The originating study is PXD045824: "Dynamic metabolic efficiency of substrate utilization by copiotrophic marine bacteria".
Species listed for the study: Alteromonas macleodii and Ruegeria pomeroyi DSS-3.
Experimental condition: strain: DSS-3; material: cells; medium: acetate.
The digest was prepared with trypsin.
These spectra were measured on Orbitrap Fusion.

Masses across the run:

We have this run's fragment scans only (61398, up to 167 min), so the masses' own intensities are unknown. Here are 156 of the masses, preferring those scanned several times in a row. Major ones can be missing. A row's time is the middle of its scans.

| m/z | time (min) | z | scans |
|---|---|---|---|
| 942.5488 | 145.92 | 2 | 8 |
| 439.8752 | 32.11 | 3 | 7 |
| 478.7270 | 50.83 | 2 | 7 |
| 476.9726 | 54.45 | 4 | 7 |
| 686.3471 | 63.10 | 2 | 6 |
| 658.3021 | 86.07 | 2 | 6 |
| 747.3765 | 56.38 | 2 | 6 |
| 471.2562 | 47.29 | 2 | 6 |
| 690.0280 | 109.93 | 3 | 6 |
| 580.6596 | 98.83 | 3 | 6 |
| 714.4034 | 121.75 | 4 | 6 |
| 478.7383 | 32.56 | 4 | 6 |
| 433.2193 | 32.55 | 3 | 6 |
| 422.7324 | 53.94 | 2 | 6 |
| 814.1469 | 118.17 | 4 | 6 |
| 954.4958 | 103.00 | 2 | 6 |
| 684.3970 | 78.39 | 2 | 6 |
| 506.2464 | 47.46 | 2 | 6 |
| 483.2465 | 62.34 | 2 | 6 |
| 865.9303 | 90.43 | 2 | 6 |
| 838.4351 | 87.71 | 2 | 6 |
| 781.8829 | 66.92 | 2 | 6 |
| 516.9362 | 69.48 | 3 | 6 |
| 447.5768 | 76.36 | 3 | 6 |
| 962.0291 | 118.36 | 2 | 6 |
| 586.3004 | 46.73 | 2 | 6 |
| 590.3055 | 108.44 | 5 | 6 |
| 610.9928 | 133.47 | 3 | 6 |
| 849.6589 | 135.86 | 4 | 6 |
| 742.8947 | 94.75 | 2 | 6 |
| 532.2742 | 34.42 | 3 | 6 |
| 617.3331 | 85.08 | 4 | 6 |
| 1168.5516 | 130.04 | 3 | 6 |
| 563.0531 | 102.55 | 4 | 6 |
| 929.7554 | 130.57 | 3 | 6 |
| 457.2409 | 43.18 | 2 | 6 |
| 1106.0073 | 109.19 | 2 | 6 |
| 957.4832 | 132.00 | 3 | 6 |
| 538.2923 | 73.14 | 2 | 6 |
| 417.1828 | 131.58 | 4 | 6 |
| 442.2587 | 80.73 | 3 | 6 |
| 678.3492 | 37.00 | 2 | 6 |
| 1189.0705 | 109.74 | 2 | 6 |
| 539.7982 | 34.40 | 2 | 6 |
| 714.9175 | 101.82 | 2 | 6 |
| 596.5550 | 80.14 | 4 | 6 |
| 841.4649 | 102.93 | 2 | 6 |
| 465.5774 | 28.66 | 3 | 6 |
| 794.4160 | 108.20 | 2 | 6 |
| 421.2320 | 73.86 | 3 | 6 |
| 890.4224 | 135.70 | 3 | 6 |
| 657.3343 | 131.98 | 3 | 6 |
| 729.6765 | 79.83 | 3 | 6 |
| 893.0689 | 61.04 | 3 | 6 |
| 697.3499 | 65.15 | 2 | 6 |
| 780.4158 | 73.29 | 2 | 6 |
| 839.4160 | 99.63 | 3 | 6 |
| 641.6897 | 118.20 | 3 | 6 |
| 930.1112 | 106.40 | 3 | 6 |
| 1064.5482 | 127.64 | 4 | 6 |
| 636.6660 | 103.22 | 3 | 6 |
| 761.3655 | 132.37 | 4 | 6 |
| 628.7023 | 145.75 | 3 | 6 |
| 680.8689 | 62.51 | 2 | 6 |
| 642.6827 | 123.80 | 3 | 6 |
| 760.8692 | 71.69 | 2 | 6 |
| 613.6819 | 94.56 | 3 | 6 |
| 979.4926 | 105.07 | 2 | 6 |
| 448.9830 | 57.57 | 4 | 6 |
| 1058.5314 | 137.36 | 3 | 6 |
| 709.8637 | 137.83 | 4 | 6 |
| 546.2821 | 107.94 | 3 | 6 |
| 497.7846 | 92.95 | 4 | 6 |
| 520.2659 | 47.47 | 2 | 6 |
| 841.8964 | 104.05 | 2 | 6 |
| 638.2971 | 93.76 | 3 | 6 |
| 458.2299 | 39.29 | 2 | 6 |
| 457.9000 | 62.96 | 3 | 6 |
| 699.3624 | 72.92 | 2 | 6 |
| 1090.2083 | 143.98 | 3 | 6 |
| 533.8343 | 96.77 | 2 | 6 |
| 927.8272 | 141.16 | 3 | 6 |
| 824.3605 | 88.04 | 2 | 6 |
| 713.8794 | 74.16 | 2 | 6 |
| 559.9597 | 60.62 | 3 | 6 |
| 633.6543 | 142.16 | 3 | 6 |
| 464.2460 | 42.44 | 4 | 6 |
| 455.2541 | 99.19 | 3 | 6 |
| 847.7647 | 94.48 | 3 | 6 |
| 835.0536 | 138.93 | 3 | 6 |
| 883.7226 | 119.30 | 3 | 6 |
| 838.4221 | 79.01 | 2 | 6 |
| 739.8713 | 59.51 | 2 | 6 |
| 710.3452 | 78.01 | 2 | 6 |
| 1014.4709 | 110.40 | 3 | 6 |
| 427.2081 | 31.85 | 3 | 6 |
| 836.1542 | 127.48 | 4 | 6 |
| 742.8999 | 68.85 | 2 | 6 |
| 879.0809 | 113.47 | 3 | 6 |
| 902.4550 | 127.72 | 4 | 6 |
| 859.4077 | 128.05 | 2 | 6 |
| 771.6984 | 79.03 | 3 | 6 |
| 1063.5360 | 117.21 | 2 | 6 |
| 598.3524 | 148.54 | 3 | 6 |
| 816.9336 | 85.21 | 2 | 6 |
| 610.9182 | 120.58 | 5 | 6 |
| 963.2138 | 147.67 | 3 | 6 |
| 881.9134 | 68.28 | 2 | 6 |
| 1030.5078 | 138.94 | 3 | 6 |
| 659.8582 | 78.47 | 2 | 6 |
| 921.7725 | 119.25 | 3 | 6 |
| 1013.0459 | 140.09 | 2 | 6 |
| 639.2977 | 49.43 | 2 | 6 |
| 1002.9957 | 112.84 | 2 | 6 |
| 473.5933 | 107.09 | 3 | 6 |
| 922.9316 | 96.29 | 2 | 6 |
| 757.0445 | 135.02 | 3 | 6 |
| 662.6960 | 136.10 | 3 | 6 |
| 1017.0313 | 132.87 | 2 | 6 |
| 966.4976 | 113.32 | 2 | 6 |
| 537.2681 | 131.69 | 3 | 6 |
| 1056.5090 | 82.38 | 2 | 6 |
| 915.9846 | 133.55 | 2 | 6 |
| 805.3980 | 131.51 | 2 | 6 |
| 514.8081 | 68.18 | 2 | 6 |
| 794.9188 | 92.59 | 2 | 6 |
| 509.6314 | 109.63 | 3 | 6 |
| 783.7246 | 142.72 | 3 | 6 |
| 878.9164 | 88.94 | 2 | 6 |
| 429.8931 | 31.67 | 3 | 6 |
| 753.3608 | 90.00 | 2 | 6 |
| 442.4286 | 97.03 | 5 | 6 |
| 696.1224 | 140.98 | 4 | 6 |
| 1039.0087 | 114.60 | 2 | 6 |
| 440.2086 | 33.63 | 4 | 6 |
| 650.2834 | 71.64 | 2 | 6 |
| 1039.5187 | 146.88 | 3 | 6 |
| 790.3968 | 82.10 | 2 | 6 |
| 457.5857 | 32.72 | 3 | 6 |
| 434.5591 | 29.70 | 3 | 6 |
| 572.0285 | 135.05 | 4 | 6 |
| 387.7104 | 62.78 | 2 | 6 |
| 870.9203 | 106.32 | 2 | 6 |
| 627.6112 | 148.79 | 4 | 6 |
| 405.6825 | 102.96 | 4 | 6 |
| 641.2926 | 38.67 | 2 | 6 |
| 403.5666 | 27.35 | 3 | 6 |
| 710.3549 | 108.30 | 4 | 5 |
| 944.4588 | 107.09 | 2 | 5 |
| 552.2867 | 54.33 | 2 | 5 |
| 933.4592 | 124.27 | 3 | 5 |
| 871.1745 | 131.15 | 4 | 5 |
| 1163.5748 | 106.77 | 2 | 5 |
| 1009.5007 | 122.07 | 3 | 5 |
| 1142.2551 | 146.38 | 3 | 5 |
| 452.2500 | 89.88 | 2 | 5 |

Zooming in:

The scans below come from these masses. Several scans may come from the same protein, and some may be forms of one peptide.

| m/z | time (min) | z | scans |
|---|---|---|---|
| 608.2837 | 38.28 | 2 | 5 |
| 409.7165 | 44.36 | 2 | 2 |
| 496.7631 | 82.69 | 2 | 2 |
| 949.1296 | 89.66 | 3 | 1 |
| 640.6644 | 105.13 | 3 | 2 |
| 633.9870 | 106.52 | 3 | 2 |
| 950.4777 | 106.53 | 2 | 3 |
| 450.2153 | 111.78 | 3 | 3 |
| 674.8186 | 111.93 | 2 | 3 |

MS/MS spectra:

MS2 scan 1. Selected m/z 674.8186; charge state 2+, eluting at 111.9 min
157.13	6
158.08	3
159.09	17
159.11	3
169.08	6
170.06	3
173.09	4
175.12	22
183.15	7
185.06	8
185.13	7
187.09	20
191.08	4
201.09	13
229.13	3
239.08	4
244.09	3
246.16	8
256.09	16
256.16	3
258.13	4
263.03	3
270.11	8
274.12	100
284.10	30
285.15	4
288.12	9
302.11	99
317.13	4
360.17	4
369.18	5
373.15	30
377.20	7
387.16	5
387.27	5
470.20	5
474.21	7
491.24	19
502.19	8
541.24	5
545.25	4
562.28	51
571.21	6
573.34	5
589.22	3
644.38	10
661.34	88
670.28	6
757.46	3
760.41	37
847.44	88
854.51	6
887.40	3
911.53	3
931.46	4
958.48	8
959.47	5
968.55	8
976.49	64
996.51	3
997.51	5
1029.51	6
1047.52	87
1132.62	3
What each peak is: {"175.12": "y1", "246.16": "y2", "377.20": "y3", "491.24": "y4", "562.28": "y5", "661.34": "y6", "760.41": "y7", "847.44": "y8", "976.49": "y9", "1047.52": "y10", "302.11": "b2", "373.15": "b3", "502.19": "b4", "589.22": "b5", "229.13": "y2-17", "360.17": "y3-17", "474.21": "y4-17", "545.25": "y5-17", "958.48": "y9-18", "959.47": "y9-17", "1029.51": "y10-18", "284.10": "b2-18", "571.21": "b5-18", "670.28": "b6-18", "274.12": "a2", "173.09": "int. AE-28", "201.09": "int. AE", "258.13": "int. WA", "270.11": "int. AES-18", "285.15": "int. VAN", "288.12": "int. AES", "317.13": "int. ANM", "387.16": "int. WAE", "159.09": "Imm-W"}
Peptide call: DWAESVVANMAR - very high, 99%
Protein: Ferric iron ABC transporter, periplasmic ferric iron-binding protein (SPO3287, Q5LNC5)
Likely co-fragmented peptide: ALAAEGSAAFYGGPIAADIVR/3 at m/z 674.02, with b2 185.13, b3 256.16, y3 387.27, y5 573.34, y7 757.46, y8 854.51, y9 911.53, y10 968.55

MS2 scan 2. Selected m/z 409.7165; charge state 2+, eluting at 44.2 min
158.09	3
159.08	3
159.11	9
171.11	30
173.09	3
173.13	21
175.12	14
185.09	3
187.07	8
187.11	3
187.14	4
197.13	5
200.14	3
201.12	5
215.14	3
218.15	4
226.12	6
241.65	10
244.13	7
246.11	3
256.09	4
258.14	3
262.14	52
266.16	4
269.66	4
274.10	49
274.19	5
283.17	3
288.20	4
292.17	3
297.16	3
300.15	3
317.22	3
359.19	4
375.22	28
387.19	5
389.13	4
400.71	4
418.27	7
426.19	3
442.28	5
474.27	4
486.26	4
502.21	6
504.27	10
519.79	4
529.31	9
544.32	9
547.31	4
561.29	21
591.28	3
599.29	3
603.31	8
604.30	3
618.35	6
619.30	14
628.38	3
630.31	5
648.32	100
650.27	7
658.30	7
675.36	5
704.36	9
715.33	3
What each peak is: {"262.14": "y2", "375.22": "y3", "504.27": "y4", "561.29": "y5", "648.32": "y6", "171.11": "b2", "258.14": "b3", "244.13": "y2-18", "486.26": "y4-18", "630.31": "y6-18", "426.19": "b5-18", "400.71": "precursor-18^2+", "159.08": "int. GE-28", "173.13": "int. LS-28", "187.07": "int. GE", "201.12": "int. LS", "256.09": "int. SGE-18", "274.10": "int. SGE", "387.19": "int. LSGE"}
Peptide call: GLSGEIDK - very high, 99%
Protein: Ferric iron ABC transporter, periplasmic ferric iron-binding protein (SPO3287, Q5LNC5)

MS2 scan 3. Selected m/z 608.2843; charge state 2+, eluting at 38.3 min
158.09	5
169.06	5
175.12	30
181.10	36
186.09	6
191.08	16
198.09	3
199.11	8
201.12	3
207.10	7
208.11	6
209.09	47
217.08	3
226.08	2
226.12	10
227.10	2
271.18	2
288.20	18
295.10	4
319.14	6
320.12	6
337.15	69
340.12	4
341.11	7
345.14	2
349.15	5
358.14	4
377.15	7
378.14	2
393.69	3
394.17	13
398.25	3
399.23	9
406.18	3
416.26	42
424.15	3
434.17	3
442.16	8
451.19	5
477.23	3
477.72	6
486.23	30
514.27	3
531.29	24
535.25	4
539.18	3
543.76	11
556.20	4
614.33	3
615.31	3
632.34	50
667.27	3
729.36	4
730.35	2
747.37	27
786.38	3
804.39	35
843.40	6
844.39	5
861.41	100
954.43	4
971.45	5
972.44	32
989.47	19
What each peak is: {"175.12": "y1", "288.20": "y2", "416.26": "y3", "531.29": "y4", "632.34": "y5", "747.37": "y6", "804.39": "y7", "861.41": "y8", "989.47": "y9", "543.76": "y10^2+", "227.10": "b2", "158.09": "y1-17", "271.18": "y2-17", "398.25": "y3-18", "399.23": "y3-17", "514.27": "y4-17", "614.33": "y5-18", "615.31": "y5-17", "729.36": "y6-18", "393.69": "y7-18^2+", "843.40": "y8-18", "844.39": "y8-17", "971.45": "y9-18", "972.44": "y9-17", "486.23": "y9-18^2+", "535.25": "y10-17^2+", "209.09": "b2-18", "337.15": "b3-18", "394.17": "b4-18", "451.19": "b5-18", "667.27": "b7-18", "199.11": "a2", "186.09": "int. QG", "217.08": "int. DT", "226.12": "int. PQ", "345.14": "int. TDQ", "358.14": "int. QGGD"}
Peptide call: EPQGGDTDQLR - very high, 99%
Protein: Ferric iron ABC transporter, periplasmic ferric iron-binding protein (SPO3287, Q5LNC5)

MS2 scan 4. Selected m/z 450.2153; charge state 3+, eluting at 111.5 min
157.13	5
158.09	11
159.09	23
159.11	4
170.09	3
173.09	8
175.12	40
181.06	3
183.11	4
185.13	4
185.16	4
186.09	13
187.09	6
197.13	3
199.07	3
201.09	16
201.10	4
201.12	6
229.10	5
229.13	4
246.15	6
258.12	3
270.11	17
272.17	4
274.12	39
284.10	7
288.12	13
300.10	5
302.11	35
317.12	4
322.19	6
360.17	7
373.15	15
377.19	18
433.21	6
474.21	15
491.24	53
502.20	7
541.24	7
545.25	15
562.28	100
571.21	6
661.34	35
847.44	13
Same neutral mass as scan 1, at another charge and at about the same time. Shared peaks include that scan's b4, y1, y2, y3, y4, y5, y6 and y8.
What each peak is: {"175.12": "y1", "246.15": "y2", "377.19": "y3", "491.24": "y4", "562.28": "y5", "661.34": "y6", "847.44": "y8", "302.11": "b2", "373.15": "b3", "502.20": "b4", "158.09": "y1-17", "229.13": "y2-17", "360.17": "y3-17", "474.21": "y4-17", "545.25": "y5-17", "284.10": "b2-18", "571.21": "b5-18", "274.12": "a2", "173.09": "int. AE-28", "186.09": "int. AN", "201.09": "int. AE", "258.12": "int. WA", "270.11": "int. AES-18", "288.12": "int. AES", "317.12": "int. ANM", "159.09": "Imm-W"}
Peptide call: DWAESVVANMAR - very high, 99%
Protein: Ferric iron ABC transporter, periplasmic ferric iron-binding protein (SPO3287, Q5LNC5)

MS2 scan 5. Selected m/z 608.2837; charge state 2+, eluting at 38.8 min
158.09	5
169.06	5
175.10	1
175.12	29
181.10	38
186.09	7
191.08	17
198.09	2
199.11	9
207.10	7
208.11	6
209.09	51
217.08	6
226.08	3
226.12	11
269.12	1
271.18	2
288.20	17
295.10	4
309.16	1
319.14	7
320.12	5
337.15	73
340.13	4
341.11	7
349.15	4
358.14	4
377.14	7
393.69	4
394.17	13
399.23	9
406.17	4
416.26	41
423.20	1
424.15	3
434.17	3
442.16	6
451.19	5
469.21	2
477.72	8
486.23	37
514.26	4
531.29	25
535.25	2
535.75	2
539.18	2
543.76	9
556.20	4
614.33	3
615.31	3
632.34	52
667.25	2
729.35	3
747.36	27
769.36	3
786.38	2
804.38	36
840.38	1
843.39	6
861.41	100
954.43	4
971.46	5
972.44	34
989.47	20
The same precursor as scan 3. Recurring here: scan 3's y3, y4, y5, y6, y7, y8, y9 and y10^2+.
What each peak is: {"175.12": "y1", "288.20": "y2", "416.26": "y3", "531.29": "y4", "632.34": "y5", "747.36": "y6", "804.38": "y7", "861.41": "y8", "989.47": "y9", "543.76": "y10^2+", "469.21": "b5", "158.09": "y1-17", "271.18": "y2-17", "399.23": "y3-17", "514.26": "y4-17", "614.33": "y5-18", "615.31": "y5-17", "729.35": "y6-18", "786.38": "y7-18", "393.69": "y7-18^2+", "843.39": "y8-18", "971.46": "y9-18", "972.44": "y9-17", "486.23": "y9-18^2+", "535.25": "y10-17^2+", "209.09": "b2-18", "337.15": "b3-18", "394.17": "b4-18", "451.19": "b5-18", "199.11": "a2", "186.09": "int. QG", "217.08": "int. DT", "226.12": "int. PQ", "358.14": "int. QGGD", "535.75": "y10-17^2+ M+1"}
Peptide call: EPQGGDTDQLR - very high, 99%
Protein: Ferric iron ABC transporter, periplasmic ferric iron-binding protein (SPO3287, Q5LNC5)

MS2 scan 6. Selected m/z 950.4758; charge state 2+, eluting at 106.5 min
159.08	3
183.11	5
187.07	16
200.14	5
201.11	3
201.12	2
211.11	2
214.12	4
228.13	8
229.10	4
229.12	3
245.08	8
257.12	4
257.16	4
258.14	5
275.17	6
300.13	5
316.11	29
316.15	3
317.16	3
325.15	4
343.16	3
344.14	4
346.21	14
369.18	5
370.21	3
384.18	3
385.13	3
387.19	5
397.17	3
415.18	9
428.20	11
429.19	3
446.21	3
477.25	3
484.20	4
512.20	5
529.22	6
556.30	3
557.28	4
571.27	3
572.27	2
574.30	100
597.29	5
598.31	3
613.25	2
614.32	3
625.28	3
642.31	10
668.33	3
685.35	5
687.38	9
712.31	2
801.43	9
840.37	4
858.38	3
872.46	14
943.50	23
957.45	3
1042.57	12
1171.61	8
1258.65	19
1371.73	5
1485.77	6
What each peak is: {"275.17": "y2", "346.21": "y3", "477.25": "y4", "574.30": "y5", "687.38": "y6", "801.43": "y7", "872.46": "y8", "943.50": "y9", "1042.57": "y10", "1171.61": "y11", "1258.65": "y12", "1371.73": "y13", "1485.77": "y14", "187.07": "b2", "316.11": "b3", "415.18": "b4", "529.22": "b5", "642.31": "b6", "858.38": "b8", "957.45": "b9", "257.16": "y2-18", "258.14": "y2-17", "557.28": "y5-17", "397.17": "b4-18", "512.20": "b5-17", "625.28": "b6-17", "712.31": "b7-17", "840.37": "b8-18", "159.08": "a2", "387.19": "a4", "614.32": "a6", "183.11": "int. LS-18", "200.14": "int. NL-28", "201.11": "int. PM-28", "201.12": "int. LS", "211.11": "int. EV-18", "214.12": "int. VN", "228.13": "int. NL", "229.10": "int. PM", "229.12": "int. EV", "245.08": "int. DE", "257.12": "int. AAN", "300.13": "int. PMA", "316.15": "int. SEV", "325.15": "int. EVN-18", "343.16": "int. EVN", "344.14": "int. DEV", "370.21": "int. AANI", "428.20": "int. PMAQ"}
Peptide call: ADEVNLSEVAANIPMAQK - very high, 99%
Protein: Ferric iron ABC transporter, periplasmic ferric iron-binding protein (SPO3287, Q5LNC5)

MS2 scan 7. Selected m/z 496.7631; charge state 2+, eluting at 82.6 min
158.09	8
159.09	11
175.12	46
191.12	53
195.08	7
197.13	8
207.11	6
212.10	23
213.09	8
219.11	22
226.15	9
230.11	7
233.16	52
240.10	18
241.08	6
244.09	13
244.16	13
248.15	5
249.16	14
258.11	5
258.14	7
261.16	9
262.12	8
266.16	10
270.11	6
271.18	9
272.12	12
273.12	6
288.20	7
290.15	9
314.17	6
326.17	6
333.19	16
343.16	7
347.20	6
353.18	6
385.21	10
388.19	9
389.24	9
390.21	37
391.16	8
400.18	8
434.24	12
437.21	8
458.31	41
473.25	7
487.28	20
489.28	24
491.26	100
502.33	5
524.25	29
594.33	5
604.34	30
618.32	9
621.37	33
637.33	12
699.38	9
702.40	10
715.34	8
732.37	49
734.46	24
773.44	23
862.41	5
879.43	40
What each peak is: {"333.19": "y2", "390.21": "y3", "489.28": "y4", "618.32": "y5", "732.37": "y6", "879.43": "y7", "261.16": "b2", "715.34": "y6-17", "862.41": "y7-17", "233.16": "a2", "347.20": "a3", "343.16": "int. NEV", "391.16": "int. FNE", "400.18": "int. NEVG", "159.09": "Imm-W"}
Peptide call: IFNEVGWK - very high, 99%
Protein: Ferric iron ABC transporter, periplasmic ferric iron-binding protein (SPO3287, Q5LNC5)

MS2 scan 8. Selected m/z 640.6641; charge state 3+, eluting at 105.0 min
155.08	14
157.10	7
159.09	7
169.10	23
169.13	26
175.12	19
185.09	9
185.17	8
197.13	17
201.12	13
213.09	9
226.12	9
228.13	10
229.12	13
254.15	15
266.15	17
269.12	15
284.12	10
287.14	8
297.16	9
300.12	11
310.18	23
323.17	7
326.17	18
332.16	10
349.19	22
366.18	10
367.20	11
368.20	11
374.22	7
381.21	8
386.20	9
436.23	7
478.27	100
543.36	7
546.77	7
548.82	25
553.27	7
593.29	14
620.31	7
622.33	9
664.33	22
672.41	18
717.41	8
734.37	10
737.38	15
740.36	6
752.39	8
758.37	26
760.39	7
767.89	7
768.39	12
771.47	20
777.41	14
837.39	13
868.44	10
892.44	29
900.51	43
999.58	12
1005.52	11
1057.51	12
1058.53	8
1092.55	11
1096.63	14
What each peak is: {"310.18": "y2", "381.21": "y3", "478.27": "y4", "593.29": "y5", "664.33": "y6", "777.41": "y7", "892.44": "y8", "1005.52": "y9", "767.89": "y14^2+", "228.13": "b3", "386.20": "b5", "752.39": "b9", "760.39": "y7-17", "297.16": "b4-18", "368.20": "b5-18", "266.15": "int. APP", "284.12": "int. ADP", "332.16": "int. PAY", "367.20": "int. PPAT", "768.39": "y14^2+ M+1"}
Peptide call: AGVSAPPATYLDLADPAYK - very high, 99%
Protein: Ferric iron ABC transporter, periplasmic ferric iron-binding protein (SPO3287, Q5LNC5)

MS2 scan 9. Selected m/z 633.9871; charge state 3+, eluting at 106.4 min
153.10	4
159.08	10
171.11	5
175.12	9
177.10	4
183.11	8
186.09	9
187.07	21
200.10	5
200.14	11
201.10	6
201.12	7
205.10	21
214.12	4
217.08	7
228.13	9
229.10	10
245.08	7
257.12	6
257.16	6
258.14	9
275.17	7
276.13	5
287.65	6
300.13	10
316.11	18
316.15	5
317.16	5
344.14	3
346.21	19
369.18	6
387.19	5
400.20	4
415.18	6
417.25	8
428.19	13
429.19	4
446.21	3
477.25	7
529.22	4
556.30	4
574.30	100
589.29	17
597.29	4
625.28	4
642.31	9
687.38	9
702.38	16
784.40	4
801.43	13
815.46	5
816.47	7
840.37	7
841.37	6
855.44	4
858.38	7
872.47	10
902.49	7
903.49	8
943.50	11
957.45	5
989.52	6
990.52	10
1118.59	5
The same neutral mass as scan 6, at another charge and at about the same time. Shared peaks include that scan's y2, y3, y4, y5, y6, y7, y8 and y9.
What each peak is: {"275.17": "y2", "346.21": "y3", "477.25": "y4", "574.30": "y5", "287.65": "y5^2+", "687.38": "y6", "801.43": "y7", "872.47": "y8", "943.50": "y9", "187.07": "b2", "316.11": "b3", "415.18": "b4", "529.22": "b5", "642.31": "b6", "858.38": "b8", "957.45": "b9", "257.16": "y2-18", "258.14": "y2-17", "784.40": "y7-17", "855.44": "y8-17", "625.28": "b6-17", "840.37": "b8-18", "159.08": "a2", "387.19": "a4", "171.11": "int. VA", "183.11": "int. LS-18", "186.09": "int. AN", "200.10": "int. AQ", "200.14": "int. NL-28", "201.10": "int. PM-28", "201.12": "int. LS", "214.12": "int. VN", "217.08": "int. SE", "228.13": "int. NL", "229.10": "int. PM", "245.08": "int. DE", "257.12": "int. AAN", "300.13": "int. PMA", "316.15": "int. SEV", "344.14": "int. DEV", "428.19": "int. PMAQ"}
Peptide call: ADEVNLSEVAANIPMAQK - very high, 99%
Protein: Ferric iron ABC transporter, periplasmic ferric iron-binding protein (SPO3287, Q5LNC5)
Likely co-fragmented peptide: FGASSLLGDIER/2 at m/z 632.83, with y1 175.12, b2 205.10, b3 276.13, y3 417.25, y5 589.29, y6 702.38, y7 815.46, y8 902.49, y9 989.52

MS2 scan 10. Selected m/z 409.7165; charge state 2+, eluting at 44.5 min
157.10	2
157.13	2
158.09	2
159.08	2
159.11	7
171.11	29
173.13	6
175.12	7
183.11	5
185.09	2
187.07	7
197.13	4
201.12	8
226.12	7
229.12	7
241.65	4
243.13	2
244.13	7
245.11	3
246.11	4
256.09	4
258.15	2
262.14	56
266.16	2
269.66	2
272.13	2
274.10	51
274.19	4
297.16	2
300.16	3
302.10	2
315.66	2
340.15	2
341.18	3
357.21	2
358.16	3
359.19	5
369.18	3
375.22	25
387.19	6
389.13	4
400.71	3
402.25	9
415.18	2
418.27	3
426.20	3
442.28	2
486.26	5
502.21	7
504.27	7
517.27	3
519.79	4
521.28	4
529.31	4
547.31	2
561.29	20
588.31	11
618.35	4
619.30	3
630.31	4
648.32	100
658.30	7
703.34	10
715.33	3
Same precursor as scan 2 and at about the same time. Shared peaks include that scan's b2, b3, y2, y3, y4, y5 and y6.
What each peak is: {"262.14": "y2", "375.22": "y3", "504.27": "y4", "561.29": "y5", "648.32": "y6", "171.11": "b2", "258.15": "b3", "244.13": "y2-18", "245.11": "y2-17", "357.21": "y3-18", "486.26": "y4-18", "630.31": "y6-18", "315.66": "y6-18^2+", "297.16": "b4-18", "426.20": "b5-18", "400.71": "precursor-18^2+", "159.08": "int. GE-28", "173.13": "int. LS-28", "183.11": "int. LS-18", "187.07": "int. GE", "201.12": "int. LS", "229.12": "int. ID", "243.13": "int. EI", "256.09": "int. SGE-18", "274.10": "int. SGE", "300.16": "int. GEI", "340.15": "int. EID-18", "358.16": "int. EID", "387.19": "int. LSGE", "415.18": "int. GEID"}
Peptide call: GLSGEIDK - very high, 99%
Protein: Ferric iron ABC transporter, periplasmic ferric iron-binding protein (SPO3287, Q5LNC5)

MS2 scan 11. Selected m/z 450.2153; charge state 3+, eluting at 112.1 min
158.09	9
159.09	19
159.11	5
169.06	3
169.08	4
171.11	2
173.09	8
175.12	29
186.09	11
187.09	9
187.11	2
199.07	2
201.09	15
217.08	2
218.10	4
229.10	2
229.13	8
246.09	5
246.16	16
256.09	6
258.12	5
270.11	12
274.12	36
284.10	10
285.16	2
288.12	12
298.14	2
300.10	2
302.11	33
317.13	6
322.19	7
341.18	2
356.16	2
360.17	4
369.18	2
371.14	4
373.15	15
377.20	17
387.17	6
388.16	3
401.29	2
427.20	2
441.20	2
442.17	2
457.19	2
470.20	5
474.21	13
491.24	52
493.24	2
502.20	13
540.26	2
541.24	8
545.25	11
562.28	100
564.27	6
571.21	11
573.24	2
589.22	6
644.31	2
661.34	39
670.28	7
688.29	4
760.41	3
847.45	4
Same precursor as scan 4. The peaks in common include scan 4's b4, y1, y2, y3, y4, y5, y6 and y8.
What each peak is: {"175.12": "y1", "246.16": "y2", "377.20": "y3", "491.24": "y4", "562.28": "y5", "661.34": "y6", "760.41": "y7", "847.45": "y8", "302.11": "b2", "373.15": "b3", "502.20": "b4", "589.22": "b5", "688.29": "b6", "158.09": "y1-17", "229.13": "y2-17", "360.17": "y3-17", "474.21": "y4-17", "545.25": "y5-17", "644.31": "y6-17", "284.10": "b2-18", "571.21": "b5-18", "670.28": "b6-18", "274.12": "a2", "159.11": "int. SV-28", "171.11": "int. VA", "173.09": "int. AE-28", "186.09": "int. AN", "187.11": "int. SV", "199.07": "int. ES-18", "201.09": "int. AE", "217.08": "int. ES", "218.10": "int. NM-28", "246.09": "int. NM", "258.12": "int. WA", "270.11": "int. AES-18", "285.16": "int. VAN", "288.12": "int. AES", "317.13": "int. ANM", "388.16": "int. ANMA", "159.09": "Imm-W"}
Peptide call: DWAESVVANMAR - very high, 99%
Protein: Ferric iron ABC transporter, periplasmic ferric iron-binding protein (SPO3287, Q5LNC5)

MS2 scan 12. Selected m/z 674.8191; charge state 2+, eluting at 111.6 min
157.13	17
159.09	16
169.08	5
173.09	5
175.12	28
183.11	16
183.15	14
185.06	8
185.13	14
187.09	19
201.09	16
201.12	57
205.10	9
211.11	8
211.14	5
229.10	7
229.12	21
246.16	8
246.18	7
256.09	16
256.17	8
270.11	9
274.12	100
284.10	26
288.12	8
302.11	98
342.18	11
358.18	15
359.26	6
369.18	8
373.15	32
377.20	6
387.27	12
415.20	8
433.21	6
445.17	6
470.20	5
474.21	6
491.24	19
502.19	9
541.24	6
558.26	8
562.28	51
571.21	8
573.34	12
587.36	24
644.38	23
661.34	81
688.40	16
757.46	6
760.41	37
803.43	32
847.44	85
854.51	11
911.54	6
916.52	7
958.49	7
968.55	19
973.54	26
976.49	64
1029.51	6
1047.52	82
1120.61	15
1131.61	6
Same neutral mass as scan 4, at another charge and at about the same time. Recurring here: scan 4's b4, y1, y2, y3, y4, y5, y6 and y8.
What each peak is: {"175.12": "y1", "246.16": "y2", "377.20": "y3", "491.24": "y4", "562.28": "y5", "661.34": "y6", "760.41": "y7", "847.44": "y8", "976.49": "y9", "1047.52": "y10", "302.11": "b2", "373.15": "b3", "502.19": "b4", "1029.51": "y10-18", "284.10": "b2-18", "571.21": "b5-18", "274.12": "a2", "173.09": "int. AE-28", "201.09": "int. AE", "270.11": "int. AES-18", "288.12": "int. AES", "159.09": "Imm-W"}
Peptide call: DWAESVVANMAR - very high, 99%
Protein: Ferric iron ABC transporter, periplasmic ferric iron-binding protein (SPO3287, Q5LNC5)
Likely co-fragmented peptide: EVFGIDTPMLVK/2 at m/z 674.86, with b2 229.12, y2 246.18, y3 359.26, b4 433.21, y5 587.36, y6 688.40, y7 803.43, y8 916.52, y9 973.54, y10 1120.61

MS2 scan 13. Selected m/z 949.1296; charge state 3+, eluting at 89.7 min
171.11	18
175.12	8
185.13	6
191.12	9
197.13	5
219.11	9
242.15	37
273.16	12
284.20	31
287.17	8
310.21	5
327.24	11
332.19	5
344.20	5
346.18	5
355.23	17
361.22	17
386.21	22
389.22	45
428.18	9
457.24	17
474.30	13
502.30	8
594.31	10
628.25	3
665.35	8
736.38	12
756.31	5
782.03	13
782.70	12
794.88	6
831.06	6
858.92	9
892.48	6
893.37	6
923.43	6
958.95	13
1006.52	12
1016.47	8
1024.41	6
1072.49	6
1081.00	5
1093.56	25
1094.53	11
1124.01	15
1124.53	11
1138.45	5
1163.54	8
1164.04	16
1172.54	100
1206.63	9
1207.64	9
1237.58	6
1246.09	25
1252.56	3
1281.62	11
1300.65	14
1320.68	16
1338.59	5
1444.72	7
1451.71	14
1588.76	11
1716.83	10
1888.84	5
What each peak is: {"175.12": "y1", "386.21": "y3", "457.24": "y4", "594.31": "y5", "665.35": "y6", "736.38": "y7", "892.48": "y9", "1006.52": "y11", "1093.56": "y12", "1206.63": "y13", "1320.68": "y14", "1451.71": "y15", "1588.76": "y16", "794.88": "y16^2+", "1716.83": "y18", "858.92": "y18^2+", "923.43": "y19^2+", "958.95": "y20^2+", "1016.47": "y21^2+", "1124.01": "y23^2+", "1172.54": "y24^2+", "1246.09": "y25^2+", "1281.62": "y26^2+", "171.11": "b2", "284.20": "b3", "355.23": "b4", "502.30": "b5", "1163.54": "y24-18^2+", "1164.04": "y24-17^2+", "1237.58": "y25-17^2+", "327.24": "a4", "474.30": "a5", "185.13": "int. IA", "191.12": "int. AF-28", "219.11": "int. AF", "242.15": "int. GIA", "332.19": "int. IAF", "389.22": "int. GIAF", "428.18": "int. PSQD", "628.25": "int. PSQDAE", "1207.64": "y13 M+1"}
Peptide call: IGIAFPSQDAEGAHMNLSGGGVAAHAPNR - very high, 99%
Protein: Ferric iron ABC transporter, periplasmic ferric iron-binding protein (SPO3287, Q5LNC5)

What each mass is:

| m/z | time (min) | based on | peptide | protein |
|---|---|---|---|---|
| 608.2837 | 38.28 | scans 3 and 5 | EPQGGDTDQLR | Ferric iron ABC transporter, periplasmic ferric iron-binding protein (Q5LNC5) |
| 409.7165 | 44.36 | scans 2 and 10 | GLSGEIDK | Ferric iron ABC transporter, periplasmic ferric iron-binding protein (Q5LNC5) |
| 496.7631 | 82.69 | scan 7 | IFNEVGWK | Ferric iron ABC transporter, periplasmic ferric iron-binding protein (Q5LNC5) |
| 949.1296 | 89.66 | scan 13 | IGIAFPSQDAEGAHMNLSGGGVAAHAPNR | Ferric iron ABC transporter, periplasmic ferric iron-binding protein (Q5LNC5) |
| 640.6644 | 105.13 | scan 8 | AGVSAPPATYLDLADPAYK | Ferric iron ABC transporter, periplasmic ferric iron-binding protein (Q5LNC5) |
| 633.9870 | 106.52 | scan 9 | ADEVNLSEVAANIPMAQK | Ferric iron ABC transporter, periplasmic ferric iron-binding protein (Q5LNC5) |
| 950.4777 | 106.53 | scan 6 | ADEVNLSEVAANIPMAQK | Ferric iron ABC transporter, periplasmic ferric iron-binding protein (Q5LNC5) |
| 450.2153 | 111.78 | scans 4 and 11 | DWAESVVANMAR | Ferric iron ABC transporter, periplasmic ferric iron-binding protein (Q5LNC5) |
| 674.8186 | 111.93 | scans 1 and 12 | DWAESVVANMAR | Ferric iron ABC transporter, periplasmic ferric iron-binding protein (Q5LNC5) |

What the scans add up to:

- Scans 1, 2, 3, 4, 5, 6, 7, 8, 9, 10, 11, 12 and 13: 7 peptides of Ferric iron ABC transporter, periplasmic ferric iron-binding protein (SPO3287, Q5LNC5). These scans cover residues 144-162, 193-215, 242-278 and 324-349 of its 349 residues.